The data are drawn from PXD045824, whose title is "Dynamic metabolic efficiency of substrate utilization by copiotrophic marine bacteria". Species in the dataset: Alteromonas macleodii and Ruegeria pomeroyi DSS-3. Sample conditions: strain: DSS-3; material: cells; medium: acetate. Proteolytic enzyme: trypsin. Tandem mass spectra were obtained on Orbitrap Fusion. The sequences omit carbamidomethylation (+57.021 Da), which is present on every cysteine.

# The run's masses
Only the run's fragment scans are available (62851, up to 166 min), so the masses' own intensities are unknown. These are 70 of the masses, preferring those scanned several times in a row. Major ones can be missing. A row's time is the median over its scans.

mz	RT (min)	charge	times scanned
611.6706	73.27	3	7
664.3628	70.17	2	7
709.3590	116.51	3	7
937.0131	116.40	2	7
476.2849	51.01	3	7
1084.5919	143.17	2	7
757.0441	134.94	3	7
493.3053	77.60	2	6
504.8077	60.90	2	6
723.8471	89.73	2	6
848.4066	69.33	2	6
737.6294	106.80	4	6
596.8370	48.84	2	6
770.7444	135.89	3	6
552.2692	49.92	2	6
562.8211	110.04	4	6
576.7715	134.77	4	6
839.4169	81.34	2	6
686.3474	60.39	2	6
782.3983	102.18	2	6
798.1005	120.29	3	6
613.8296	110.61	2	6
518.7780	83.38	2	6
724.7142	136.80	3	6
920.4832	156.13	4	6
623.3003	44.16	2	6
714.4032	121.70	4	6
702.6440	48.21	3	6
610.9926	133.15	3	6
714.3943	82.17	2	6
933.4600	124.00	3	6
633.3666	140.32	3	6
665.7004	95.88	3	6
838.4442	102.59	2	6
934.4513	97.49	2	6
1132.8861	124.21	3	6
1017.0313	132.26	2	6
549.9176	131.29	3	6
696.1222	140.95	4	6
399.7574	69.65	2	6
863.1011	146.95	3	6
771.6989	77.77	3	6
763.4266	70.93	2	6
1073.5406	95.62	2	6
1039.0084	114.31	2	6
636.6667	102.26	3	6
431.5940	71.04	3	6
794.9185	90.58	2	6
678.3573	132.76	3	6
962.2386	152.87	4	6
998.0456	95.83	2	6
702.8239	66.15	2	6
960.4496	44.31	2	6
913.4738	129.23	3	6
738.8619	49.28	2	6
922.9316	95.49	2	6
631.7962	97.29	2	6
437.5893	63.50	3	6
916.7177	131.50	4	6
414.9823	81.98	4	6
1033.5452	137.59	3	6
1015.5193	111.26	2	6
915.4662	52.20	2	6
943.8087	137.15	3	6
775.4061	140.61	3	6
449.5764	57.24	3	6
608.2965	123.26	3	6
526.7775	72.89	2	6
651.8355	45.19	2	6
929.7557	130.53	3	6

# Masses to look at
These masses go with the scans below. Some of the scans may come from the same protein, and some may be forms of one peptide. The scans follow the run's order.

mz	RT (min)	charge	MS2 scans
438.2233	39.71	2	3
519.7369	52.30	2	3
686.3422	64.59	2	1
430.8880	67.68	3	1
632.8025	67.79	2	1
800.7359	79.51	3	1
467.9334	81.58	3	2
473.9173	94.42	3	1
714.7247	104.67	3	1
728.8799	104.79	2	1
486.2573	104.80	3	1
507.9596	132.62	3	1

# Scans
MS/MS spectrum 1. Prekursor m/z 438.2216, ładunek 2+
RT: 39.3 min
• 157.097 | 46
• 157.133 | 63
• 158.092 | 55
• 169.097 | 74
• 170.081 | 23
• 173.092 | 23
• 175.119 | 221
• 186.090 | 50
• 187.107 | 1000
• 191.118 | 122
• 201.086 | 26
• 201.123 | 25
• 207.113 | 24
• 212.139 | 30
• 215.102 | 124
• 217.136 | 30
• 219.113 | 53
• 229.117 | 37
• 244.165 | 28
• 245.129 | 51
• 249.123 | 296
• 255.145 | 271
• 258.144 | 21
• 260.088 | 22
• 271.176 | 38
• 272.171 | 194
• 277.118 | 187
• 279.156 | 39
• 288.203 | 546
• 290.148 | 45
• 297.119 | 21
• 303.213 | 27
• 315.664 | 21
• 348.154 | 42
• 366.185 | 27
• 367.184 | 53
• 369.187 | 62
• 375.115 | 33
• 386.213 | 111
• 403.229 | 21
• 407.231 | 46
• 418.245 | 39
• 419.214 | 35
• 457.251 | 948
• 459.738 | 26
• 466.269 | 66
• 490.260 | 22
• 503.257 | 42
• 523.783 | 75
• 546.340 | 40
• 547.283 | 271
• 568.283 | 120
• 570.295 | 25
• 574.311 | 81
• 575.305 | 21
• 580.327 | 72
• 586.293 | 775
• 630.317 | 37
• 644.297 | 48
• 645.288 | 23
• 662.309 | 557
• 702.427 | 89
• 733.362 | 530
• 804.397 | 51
Best candidate: AAFEANPR
P(correct): 0.99
From: Twin-arginine translocation pathway signal sequence domain protein, putative (SPO1152, Q5LUA3)
What each peak is: 457.251 y4; 586.293 y5; 733.362 y6; 249.123 int FE-CO; 255.145 y2-NH3; 175.119 y1; 272.171 y2; 277.118 int FE; 191.118 int AF-CO; 568.283 y5-H2O; 386.213 y3; 369.187 y3-NH3; 158.092 y1-NH3; 367.184 y6++; 219.113 int AF; 804.397 y7; 290.148 b3; 348.154 int AFE; 201.086 int EA; 173.092 int EA-CO
Probably mixed in: DVDGSDLR, charge 2, m/z 438.71; its peaks: 215.102 b2; 288.203 y2; 403.229 y3; 490.260 y4; 547.283 y5; 662.309 y6

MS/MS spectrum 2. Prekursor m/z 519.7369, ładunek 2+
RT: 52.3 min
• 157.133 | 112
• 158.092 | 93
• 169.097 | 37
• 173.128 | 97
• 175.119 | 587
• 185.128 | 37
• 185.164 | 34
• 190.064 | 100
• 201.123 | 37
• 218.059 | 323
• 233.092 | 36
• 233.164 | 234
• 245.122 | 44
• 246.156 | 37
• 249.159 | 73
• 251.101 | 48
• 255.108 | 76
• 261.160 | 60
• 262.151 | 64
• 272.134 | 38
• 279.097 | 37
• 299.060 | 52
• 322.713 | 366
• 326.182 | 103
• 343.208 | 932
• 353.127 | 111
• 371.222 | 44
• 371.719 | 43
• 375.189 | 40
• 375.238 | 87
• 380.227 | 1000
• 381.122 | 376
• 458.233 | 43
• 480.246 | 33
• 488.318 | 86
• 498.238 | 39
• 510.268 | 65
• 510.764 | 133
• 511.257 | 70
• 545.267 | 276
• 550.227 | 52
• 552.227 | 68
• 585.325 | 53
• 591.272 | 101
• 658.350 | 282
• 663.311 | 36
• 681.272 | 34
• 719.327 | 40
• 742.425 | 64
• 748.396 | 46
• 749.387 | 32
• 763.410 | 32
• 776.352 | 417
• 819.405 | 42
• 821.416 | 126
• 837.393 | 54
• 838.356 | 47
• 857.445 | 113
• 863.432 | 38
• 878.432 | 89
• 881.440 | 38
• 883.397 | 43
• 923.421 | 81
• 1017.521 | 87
Best candidate: CGYLSDPAR
P(correct): 0.99
From: Uncharacterized protein YifB (comM, Q5LWE0)
What each peak is: 343.208 y3; 175.119 y1; 381.122 b3; 218.059 b2; 658.350 y6; 545.267 y5; 821.416 y7; 353.127 a3; 326.182 y3-NH3; 190.064 a2; 173.128 int LS-CO; 158.092 y1-NH3; 878.432 y8; 458.233 y4; 201.123 int LS; 169.097 int PA; 246.156 y2

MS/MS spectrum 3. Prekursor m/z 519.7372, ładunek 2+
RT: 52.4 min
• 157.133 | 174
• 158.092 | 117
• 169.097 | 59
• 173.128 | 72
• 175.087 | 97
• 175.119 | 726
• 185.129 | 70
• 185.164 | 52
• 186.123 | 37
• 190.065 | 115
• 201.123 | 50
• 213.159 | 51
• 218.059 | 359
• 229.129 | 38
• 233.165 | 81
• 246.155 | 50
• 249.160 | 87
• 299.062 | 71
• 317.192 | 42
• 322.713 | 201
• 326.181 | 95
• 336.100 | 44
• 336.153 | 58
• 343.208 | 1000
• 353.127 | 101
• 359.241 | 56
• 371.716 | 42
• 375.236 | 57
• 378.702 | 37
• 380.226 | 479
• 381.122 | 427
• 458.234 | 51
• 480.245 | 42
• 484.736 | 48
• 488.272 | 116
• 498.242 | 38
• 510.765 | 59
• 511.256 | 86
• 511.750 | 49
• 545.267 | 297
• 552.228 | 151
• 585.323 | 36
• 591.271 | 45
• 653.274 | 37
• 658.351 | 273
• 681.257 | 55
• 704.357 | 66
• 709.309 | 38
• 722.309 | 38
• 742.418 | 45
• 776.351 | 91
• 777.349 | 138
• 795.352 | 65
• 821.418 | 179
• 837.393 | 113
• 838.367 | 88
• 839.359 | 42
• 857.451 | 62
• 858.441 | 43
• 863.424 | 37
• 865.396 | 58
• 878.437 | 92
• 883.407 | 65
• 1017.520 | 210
The same precursor as scan 2 and at about the same time. Recurring here: scan 2's y1, y2, y3, y4, y5, y6, y7 and y8.
Best candidate: CGYLSDPAR
P(correct): 0.99
From: Uncharacterized protein YifB (comM, Q5LWE0)
What each peak is: 343.208 y3; 175.119 y1; 381.122 b3; 218.059 b2; 545.267 y5; 658.351 y6; 821.418 y7; 158.092 y1-NH3; 190.065 a2; 353.127 a3; 326.181 y3-NH3; 878.437 y8; 173.128 int LS-CO; 169.097 int PA; 458.234 y4; 201.123 int LS; 246.155 y2; 229.129 y2-NH3

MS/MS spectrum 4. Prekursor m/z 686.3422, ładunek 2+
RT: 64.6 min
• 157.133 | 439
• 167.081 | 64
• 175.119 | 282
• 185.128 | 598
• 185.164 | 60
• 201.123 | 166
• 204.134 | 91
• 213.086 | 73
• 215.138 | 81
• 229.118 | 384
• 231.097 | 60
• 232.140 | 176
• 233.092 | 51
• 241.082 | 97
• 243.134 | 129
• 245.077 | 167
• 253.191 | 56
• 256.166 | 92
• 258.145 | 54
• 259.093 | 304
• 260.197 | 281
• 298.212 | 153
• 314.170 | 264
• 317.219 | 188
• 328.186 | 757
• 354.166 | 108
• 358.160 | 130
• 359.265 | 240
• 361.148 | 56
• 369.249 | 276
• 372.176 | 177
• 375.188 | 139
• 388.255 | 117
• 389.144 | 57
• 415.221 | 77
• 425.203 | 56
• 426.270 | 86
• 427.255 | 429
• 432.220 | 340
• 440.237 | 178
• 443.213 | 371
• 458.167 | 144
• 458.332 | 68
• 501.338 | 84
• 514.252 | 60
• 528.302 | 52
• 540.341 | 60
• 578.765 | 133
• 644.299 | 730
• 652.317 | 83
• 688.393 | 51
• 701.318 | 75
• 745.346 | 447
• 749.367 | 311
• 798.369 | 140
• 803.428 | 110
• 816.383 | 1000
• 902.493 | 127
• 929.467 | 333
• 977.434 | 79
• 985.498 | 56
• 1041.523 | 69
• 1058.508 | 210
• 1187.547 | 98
Best candidate: ALEEIATPDAEGR
P(correct): 0.99
From: Uncharacterized protein YifB (comM, Q5LWE0)
What each peak is: 816.383 y8; 644.299 y6; 185.128 b2; 745.346 y7; 157.133 a2; 443.213 b4; 432.220 y4; 929.467 y9; 259.093 int EE; 175.119 y1; 314.170 b3; 1058.508 y10; 372.176 int LEE; 232.140 y2; 798.369 y8-H2O; 243.134 int LE; 354.166 int LEE-H2O; 1187.547 y11; 241.082 int EE-H2O; 215.138 int LE-CO; 415.221 a4; 213.086 int PD; 231.097 int EE-CO; 425.203 b4-H2O

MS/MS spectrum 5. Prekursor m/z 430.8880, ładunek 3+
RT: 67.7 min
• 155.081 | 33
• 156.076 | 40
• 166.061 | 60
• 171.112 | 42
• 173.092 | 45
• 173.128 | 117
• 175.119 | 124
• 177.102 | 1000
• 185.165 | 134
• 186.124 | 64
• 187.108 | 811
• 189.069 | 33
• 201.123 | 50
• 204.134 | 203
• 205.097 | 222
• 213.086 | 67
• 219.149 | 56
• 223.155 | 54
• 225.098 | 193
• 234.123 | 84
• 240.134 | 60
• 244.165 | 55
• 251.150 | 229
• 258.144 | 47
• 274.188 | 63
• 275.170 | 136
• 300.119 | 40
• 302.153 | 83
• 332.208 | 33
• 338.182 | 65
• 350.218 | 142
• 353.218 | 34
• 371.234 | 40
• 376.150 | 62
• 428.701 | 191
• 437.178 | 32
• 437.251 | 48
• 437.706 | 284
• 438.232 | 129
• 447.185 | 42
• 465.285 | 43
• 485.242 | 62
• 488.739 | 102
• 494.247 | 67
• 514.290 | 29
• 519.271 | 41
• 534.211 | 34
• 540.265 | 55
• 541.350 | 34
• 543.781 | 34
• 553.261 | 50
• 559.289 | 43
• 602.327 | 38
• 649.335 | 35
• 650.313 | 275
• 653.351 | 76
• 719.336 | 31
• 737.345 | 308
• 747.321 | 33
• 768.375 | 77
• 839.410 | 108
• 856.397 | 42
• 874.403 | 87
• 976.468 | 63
Best candidate: GFVLHSPDYAGK
P(correct): 0.99
From: UPF0301 protein SPO0296 (SPO0296, Q5LX84)
What each peak is: 177.102 a2; 187.108 y2-NH3; 737.345 y7; 437.706 y8++; 650.313 y6; 251.150 int LH; 205.097 b2; 204.134 y2; 225.098 int HS; 428.701 y8-H2O++; 350.218 int VLH; 275.170 y3; 438.232 y4; 874.403 y8; 494.247 y9++; 213.086 int PD; 338.182 int LHS; 186.124 y2-H2O; 485.242 y9-H2O++; 376.150 int PDY; 223.155 int LH-CO; 553.261 y5; 437.251 int VLHS; 258.144 y3-NH3; 447.185 int PDYA; 856.397 y8-H2O; 300.119 int SPD; 543.781 y10++; 437.178 int HSPD; 719.336 y7-H2O

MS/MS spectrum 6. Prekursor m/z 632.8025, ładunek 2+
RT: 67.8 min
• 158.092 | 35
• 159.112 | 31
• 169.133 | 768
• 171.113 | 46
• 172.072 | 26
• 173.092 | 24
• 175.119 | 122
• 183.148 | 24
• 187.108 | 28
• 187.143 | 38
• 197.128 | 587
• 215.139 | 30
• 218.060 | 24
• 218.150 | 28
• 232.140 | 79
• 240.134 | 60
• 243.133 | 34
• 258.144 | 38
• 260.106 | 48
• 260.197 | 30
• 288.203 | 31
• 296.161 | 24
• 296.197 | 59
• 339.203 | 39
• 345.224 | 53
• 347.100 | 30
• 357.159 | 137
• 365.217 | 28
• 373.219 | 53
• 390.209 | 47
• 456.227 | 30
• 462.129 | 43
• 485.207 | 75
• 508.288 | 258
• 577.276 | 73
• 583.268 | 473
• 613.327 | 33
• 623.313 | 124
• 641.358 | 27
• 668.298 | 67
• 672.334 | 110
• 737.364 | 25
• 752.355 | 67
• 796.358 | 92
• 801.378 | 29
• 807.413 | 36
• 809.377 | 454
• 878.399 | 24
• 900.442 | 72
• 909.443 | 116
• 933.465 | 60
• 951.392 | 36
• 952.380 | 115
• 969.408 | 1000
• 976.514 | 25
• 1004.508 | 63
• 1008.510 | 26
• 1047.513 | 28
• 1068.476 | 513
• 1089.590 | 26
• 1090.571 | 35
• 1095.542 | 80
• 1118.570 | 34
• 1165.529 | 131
Best candidate: VPVCGEDYLGR
P(correct): 0.99
From: Uncharacterized protein YifB (comM, Q5LWE0)
What each peak is: 969.408 y8; 169.133 a2; 197.128 b2; 1068.476 y9; 583.268 y10++; 809.377 y7; 508.288 y4; 357.159 int PVC; 1165.529 y10; 623.313 y5; 175.119 y1; 952.380 y8-NH3; 232.140 y2; 485.207 y8++; 752.355 y6; 296.197 b3; 345.224 y3; 260.106 int VC; 171.113 int LG; 462.129 int CGED; 951.392 y8-H2O; 158.092 y1-NH3; 347.100 int CGE; 456.227 b4; 218.060 int CG
Probably mixed in: RLEVDASEFAK, charge 2, m/z 632.83; its peaks: 218.150 y2; 365.217 y3; 613.327 b5; 900.442 b8; 1047.513 b9

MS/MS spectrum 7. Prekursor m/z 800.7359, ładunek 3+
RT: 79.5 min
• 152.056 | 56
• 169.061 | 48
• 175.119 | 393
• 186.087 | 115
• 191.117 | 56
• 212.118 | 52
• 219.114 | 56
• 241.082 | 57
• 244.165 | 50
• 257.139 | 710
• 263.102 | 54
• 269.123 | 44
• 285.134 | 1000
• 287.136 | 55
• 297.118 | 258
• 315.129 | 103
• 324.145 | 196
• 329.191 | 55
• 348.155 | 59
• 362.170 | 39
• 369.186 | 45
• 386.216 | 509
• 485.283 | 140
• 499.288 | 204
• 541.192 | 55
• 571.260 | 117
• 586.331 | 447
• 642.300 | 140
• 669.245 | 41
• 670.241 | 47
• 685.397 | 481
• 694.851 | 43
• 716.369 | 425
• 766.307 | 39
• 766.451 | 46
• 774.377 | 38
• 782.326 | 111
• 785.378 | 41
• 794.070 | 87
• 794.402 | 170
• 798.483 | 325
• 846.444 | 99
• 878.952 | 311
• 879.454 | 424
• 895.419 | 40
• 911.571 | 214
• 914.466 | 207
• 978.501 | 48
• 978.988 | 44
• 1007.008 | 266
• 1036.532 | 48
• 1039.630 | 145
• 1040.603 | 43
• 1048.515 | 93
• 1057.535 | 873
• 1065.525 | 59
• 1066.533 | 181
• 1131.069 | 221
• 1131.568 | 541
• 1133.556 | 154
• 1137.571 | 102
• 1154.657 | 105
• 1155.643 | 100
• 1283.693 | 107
Best candidate: HFTGQAPIDAARPGEVSAAAFER selected as M+2
P(correct): 0.90
From: Uncharacterized protein YifB (comM, Q5LWE0)
What each peak is: 285.134 b2; 1057.535 y21++; 257.139 a2; 1131.568 y22++ 13C; 716.369 y14++; 879.454 y17++ 13C; 175.119 y1; 878.952 y17++; 1007.008 y20++; 1131.069 y22++; 914.466 y18++; 794.402 precursor-H2O+++ 13C; 1133.556 y11; 642.300 b6; 571.260 b5; 186.087 int GQ; 794.070 precursor-H2O+++; 348.155 int AFE; 191.117 int AF-CO; 219.114 int AF; 287.136 y2-NH3; 978.501 y19++

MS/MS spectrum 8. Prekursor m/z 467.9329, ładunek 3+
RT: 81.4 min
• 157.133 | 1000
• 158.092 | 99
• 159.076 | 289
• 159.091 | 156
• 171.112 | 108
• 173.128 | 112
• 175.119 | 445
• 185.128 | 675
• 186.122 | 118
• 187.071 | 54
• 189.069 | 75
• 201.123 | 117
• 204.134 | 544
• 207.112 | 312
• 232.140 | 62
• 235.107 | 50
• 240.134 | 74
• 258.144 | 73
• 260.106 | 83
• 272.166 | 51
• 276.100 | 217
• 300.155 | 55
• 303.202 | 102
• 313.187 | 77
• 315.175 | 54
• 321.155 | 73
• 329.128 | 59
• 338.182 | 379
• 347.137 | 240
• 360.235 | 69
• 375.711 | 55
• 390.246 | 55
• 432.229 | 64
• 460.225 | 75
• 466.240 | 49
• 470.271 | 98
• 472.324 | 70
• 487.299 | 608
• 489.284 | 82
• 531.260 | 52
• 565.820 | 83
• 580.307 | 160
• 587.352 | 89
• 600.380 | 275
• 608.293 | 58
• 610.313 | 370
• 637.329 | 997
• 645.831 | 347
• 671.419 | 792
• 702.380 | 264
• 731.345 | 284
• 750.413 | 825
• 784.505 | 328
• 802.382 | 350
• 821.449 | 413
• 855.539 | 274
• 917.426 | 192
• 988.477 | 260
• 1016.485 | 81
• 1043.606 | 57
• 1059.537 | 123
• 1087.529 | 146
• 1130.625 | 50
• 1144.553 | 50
Best candidate: SALSGMAIALPSKR
P(correct): 0.99
From: Uncharacterized protein YifB (comM, Q5LWE0)
What each peak is: 671.419 y6; 487.299 y4; 175.119 y1; 784.505 y7; 159.076 b2; 600.380 y5; 855.539 y8; 347.137 int SGMA; 276.100 int SGM; 158.092 y1-NH3; 470.271 y4-NH3; 565.820 y11++; 260.106 int GMA; 313.187 int PSK; 240.134 int LSG-H2O; 258.144 int LSG; 1043.606 y10; 390.246 y3; 1130.625 y11

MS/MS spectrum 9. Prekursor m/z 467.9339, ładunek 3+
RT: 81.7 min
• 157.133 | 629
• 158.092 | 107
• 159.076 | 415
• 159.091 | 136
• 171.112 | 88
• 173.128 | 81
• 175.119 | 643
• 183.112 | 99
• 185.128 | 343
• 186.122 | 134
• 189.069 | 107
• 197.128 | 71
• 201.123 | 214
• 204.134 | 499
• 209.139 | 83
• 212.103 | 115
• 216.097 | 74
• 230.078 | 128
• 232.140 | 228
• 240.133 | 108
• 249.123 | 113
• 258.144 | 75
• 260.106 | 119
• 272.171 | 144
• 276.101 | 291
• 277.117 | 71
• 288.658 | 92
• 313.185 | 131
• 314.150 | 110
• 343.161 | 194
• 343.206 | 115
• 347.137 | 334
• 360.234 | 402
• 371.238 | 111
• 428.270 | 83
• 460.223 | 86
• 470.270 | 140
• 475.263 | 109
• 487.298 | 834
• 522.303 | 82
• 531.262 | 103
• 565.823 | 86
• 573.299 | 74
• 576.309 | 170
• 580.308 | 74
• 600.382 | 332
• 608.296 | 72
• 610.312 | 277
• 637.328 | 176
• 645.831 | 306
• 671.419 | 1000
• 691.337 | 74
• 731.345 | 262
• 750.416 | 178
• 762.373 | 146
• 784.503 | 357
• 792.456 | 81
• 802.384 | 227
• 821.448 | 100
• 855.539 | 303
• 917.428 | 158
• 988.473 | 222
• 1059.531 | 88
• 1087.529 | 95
The same precursor as scan 8 and at about the same time. Shared peaks include scan 8's b2, y1, y4, y5, y6, y7, y8 and y11++.
Best candidate: SALSGMAIALPSKR
P(correct): 0.99
From: Uncharacterized protein YifB (comM, Q5LWE0)
What each peak is: 671.419 y6; 487.298 y4; 175.119 y1; 159.076 b2; 784.503 y7; 347.137 int SGMA; 600.382 y5; 855.539 y8; 276.101 int SGM; 470.270 y4-NH3; 313.185 int PSK; 260.106 int GMA; 240.133 int LSG-H2O; 158.092 y1-NH3; 565.823 y11++; 428.270 y8++; 522.303 y10++; 258.144 int LSG

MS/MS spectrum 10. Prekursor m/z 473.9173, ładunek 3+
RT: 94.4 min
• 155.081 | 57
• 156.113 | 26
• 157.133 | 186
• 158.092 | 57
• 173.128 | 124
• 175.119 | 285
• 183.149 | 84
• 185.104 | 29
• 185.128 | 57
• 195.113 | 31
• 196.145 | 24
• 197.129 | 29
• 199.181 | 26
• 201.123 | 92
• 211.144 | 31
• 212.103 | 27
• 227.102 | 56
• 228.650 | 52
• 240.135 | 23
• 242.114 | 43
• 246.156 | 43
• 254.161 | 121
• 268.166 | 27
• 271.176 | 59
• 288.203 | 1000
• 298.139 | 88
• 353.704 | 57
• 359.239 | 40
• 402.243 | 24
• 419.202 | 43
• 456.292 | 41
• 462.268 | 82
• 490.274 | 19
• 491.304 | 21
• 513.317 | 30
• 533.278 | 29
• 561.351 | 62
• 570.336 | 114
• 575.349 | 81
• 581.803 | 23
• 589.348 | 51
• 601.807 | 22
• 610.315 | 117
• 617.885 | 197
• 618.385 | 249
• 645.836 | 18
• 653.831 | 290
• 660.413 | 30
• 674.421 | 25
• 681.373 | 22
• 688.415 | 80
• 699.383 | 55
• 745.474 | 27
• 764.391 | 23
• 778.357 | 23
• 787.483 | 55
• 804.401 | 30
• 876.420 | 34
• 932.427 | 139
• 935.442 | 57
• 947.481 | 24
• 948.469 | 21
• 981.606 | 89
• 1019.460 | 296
Best candidate: ISGPLMDRFDLR
P(correct): 0.99
From: Uncharacterized protein YifB (comM, Q5LWE0)
What each peak is: 288.203 y2; 653.831 y11++; 175.119 y1; 173.128 a2; 610.315 y10++; 201.123 b2; 183.149 int PL-CO; 271.176 y2-NH3; 353.704 y5++; 155.081 int GP; 158.092 y1-NH3; 935.442 y7-NH3; 242.114 int SGP; 419.202 int DRF; 211.144 int PL; 804.401 y6-NH3; 533.278 y8++; 268.166 int GPL; 240.135 b3-H2O; 581.803 y9++; 601.807 y10-NH3++

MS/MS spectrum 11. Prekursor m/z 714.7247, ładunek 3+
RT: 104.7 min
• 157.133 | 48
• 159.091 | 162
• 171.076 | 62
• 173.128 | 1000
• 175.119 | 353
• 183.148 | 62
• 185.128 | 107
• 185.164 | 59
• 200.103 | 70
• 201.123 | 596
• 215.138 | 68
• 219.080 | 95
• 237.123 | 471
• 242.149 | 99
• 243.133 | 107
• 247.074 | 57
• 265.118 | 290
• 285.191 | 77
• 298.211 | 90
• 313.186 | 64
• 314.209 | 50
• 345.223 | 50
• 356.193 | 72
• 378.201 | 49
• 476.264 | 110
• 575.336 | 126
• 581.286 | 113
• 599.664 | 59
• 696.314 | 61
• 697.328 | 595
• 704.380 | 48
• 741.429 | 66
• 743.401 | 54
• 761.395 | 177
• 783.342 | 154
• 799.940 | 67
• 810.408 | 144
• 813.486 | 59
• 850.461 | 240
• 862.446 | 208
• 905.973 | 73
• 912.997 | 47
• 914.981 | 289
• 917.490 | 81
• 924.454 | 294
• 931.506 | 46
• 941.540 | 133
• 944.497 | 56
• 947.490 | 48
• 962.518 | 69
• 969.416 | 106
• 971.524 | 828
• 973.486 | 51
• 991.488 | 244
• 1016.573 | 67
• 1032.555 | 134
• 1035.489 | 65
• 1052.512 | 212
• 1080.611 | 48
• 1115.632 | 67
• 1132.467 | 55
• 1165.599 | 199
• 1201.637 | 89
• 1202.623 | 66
Best candidate: TVLETLRQPIETGEVMVAR
P(correct): 0.99
From: Uncharacterized protein YifB (comM, Q5LWE0)
What each peak is: 173.128 a2; 971.524 y17++; 201.123 b2; 175.119 y1; 914.981 y16++; 991.488 y9; 850.461 y15++; 862.446 y8; 761.395 y7; 941.540 b8; 575.336 y5; 476.264 y4; 243.133 int LE; 1201.637 y11; 905.973 y16-H2O++; 962.518 y17-H2O++; 215.138 int TL; 799.940 y14++; 813.486 b7; 743.401 y13++; 973.486 y9-H2O; 314.209 b3; 345.223 y3; 704.380 y6
Probably mixed in: TYLQNLPYFDR, charge 2, m/z 715.36; its peaks: 265.118 b2; 378.201 b3; 697.328 y5; 924.454 y7; 1052.512 y8; 1165.599 y9

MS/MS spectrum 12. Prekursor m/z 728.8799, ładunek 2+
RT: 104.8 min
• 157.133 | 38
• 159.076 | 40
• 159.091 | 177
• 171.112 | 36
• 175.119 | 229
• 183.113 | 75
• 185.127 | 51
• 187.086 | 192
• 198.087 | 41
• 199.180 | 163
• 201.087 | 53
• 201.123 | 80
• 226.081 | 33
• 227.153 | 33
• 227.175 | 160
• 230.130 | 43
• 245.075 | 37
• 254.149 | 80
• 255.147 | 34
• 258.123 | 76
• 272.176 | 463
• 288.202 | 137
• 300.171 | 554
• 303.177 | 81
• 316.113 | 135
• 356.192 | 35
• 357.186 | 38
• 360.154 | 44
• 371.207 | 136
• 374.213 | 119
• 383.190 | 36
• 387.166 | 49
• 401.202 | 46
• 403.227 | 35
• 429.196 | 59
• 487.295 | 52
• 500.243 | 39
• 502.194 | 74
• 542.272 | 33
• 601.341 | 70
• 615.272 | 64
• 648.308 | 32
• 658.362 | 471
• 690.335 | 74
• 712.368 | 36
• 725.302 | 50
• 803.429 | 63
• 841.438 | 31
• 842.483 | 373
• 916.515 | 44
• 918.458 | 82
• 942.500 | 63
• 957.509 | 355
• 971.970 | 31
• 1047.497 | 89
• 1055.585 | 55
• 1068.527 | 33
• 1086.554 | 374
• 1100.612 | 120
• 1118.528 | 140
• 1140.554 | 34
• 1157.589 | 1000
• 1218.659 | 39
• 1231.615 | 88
Best candidate: LWAEDIAGNIAGAR
P(correct): 0.99
From: Twin-arginine translocation pathway signal sequence domain protein, putative (SPO1152, Q5LUA3)
What each peak is: 1157.589 y12; 300.171 b2; 658.362 y7; 272.176 a2; 1086.554 y11; 842.483 y9; 957.509 y10; 175.119 y1; 159.091 immonium W; 371.207 b3; 316.113 int AED; 374.213 y4; 303.177 y3; 258.123 int WA; 502.194 int WAED; 601.341 y6; 615.272 b5; 429.196 int AEDI; 201.087 int AE; 487.295 y5; 185.127 int IA; 387.166 int WAE; 230.130 int WA-CO; 357.186 y4-NH3; 157.133 int IA-CO; 245.075 int ED; 712.368 y8-NH3; 356.192 int IAGN; 1140.554 y12-NH3

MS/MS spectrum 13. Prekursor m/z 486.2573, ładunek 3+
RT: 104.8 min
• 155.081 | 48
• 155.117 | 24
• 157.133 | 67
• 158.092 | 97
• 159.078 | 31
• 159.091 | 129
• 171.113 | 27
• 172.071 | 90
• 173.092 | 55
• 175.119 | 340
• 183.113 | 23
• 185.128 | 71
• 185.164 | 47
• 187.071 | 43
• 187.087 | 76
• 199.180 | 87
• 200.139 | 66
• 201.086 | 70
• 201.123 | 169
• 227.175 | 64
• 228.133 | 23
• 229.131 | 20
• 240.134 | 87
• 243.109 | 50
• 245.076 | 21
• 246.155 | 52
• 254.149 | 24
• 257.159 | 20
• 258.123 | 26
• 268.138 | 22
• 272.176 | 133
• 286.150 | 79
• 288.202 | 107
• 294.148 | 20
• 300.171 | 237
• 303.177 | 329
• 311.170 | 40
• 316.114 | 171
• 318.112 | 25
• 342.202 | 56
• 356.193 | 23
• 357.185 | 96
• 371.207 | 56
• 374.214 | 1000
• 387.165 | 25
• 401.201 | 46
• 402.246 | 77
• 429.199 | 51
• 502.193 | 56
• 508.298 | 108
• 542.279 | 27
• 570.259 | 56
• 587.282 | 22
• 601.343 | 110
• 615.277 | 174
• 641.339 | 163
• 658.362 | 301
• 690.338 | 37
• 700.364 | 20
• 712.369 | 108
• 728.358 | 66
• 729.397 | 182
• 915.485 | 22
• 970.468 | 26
The same neutral mass as scan 12, at another charge and at about the same time. The peaks in common include scan 12's b2, b3, b5, y1, y3, y4, y6 and y7.
Best candidate: LWAEDIAGNIAGAR
P(correct): 0.99
From: Twin-arginine translocation pathway signal sequence domain protein, putative (SPO1152, Q5LUA3)
What each peak is: 374.214 y4; 175.119 y1; 303.177 y3; 658.362 y7; 300.171 b2; 729.397 y8; 615.277 b5; 316.114 int AED; 641.339 y7-NH3; 272.176 a2; 159.091 immonium W; 601.343 y6; 712.369 y8-NH3; 158.092 y1-NH3; 357.185 y4-NH3; 172.071 int GN; 286.150 y3-NH3; 185.128 int IA; 201.086 int AE; 157.133 int IA-CO; 200.139 int NI-CO; 728.358 b6; 502.193 int WAED; 371.207 b3; 173.092 int AE-CO; 246.155 y2; 429.199 int AEDI; 243.109 int AGN; 970.468 b9; 258.123 int WA; 387.165 int WAE; 356.193 int IAGN; 228.133 int NI; 587.282 a5; 245.076 int ED; 229.131 y2-NH3; 700.364 a6

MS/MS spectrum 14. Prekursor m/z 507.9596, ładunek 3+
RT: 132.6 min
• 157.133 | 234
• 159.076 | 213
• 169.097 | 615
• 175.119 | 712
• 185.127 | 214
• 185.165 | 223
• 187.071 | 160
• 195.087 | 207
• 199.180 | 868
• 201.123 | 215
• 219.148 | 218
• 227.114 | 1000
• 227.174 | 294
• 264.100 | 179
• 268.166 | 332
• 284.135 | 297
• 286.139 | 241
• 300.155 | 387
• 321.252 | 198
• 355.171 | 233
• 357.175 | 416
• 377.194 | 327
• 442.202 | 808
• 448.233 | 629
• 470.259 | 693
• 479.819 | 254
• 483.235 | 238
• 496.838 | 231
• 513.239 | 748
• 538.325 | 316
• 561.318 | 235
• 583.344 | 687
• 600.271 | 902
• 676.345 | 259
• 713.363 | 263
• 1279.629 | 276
Best candidate: LLGIDALLLSASAGHA
P(correct): 0.99
From: UPF0301 protein SPO0296 (SPO0296, Q5LX84)
What each peak is: 227.114 y2; 600.271 y7; 199.180 a2; 442.202 y5; 513.239 y6; 470.259 y10++; 583.344 b6; 357.175 int GIDA; 300.155 int IDA; 284.135 y3; 227.174 b2; 713.363 y8; 286.139 int GID; 157.133 int AL-CO; 355.171 y4; 201.123 int LS; 185.127 int AL; 159.076 int SA; 195.087 int GH; 187.071 int DA

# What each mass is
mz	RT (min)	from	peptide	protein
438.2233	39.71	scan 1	AAFEANPR	Twin-arginine translocation pathway signal sequence domain protein, putative (Q5LUA3)
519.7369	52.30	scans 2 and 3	CGYLSDPAR	comM
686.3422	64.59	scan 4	ALEEIATPDAEGR	comM
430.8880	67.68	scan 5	GFVLHSPDYAGK	SPO0296
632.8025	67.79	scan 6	VPVCGEDYLGR	comM
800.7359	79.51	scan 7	HFTGQAPIDAARPGEVSAAAFER selected as M+2	comM
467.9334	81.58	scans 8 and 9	SALSGMAIALPSKR	comM
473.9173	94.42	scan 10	ISGPLMDRFDLR	comM
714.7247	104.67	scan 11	TVLETLRQPIETGEVMVAR	comM
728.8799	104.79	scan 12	LWAEDIAGNIAGAR	Twin-arginine translocation pathway signal sequence domain protein, putative (Q5LUA3)
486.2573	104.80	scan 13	LWAEDIAGNIAGAR	Twin-arginine translocation pathway signal sequence domain protein, putative (Q5LUA3)
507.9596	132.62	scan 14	LLGIDALLLSASAGHA	SPO0296

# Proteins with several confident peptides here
- Scans 1, 12 and 13: 2 peptides of Twin-arginine translocation pathway signal sequence domain protein, putative (SPO1152, Q5LUA3). These scans cover residues 78-85 and 130-143 of its 152 residues.
- Scans 2, 3, 4, 6, 7, 8, 9, 10 and 11: 7 peptides of Uncharacterized protein YifB (comM, Q5LWE0). These scans cover residues 50-63, 165-187, 308-326, 348-356, 361-383 and 437-449 of its 504 residues.
- Scans 5 and 14: 2 peptides of UPF0301 protein SPO0296 (SPO0296, Q5LX84). These scans cover residues 79-90 and 169-184 of its 184 residues.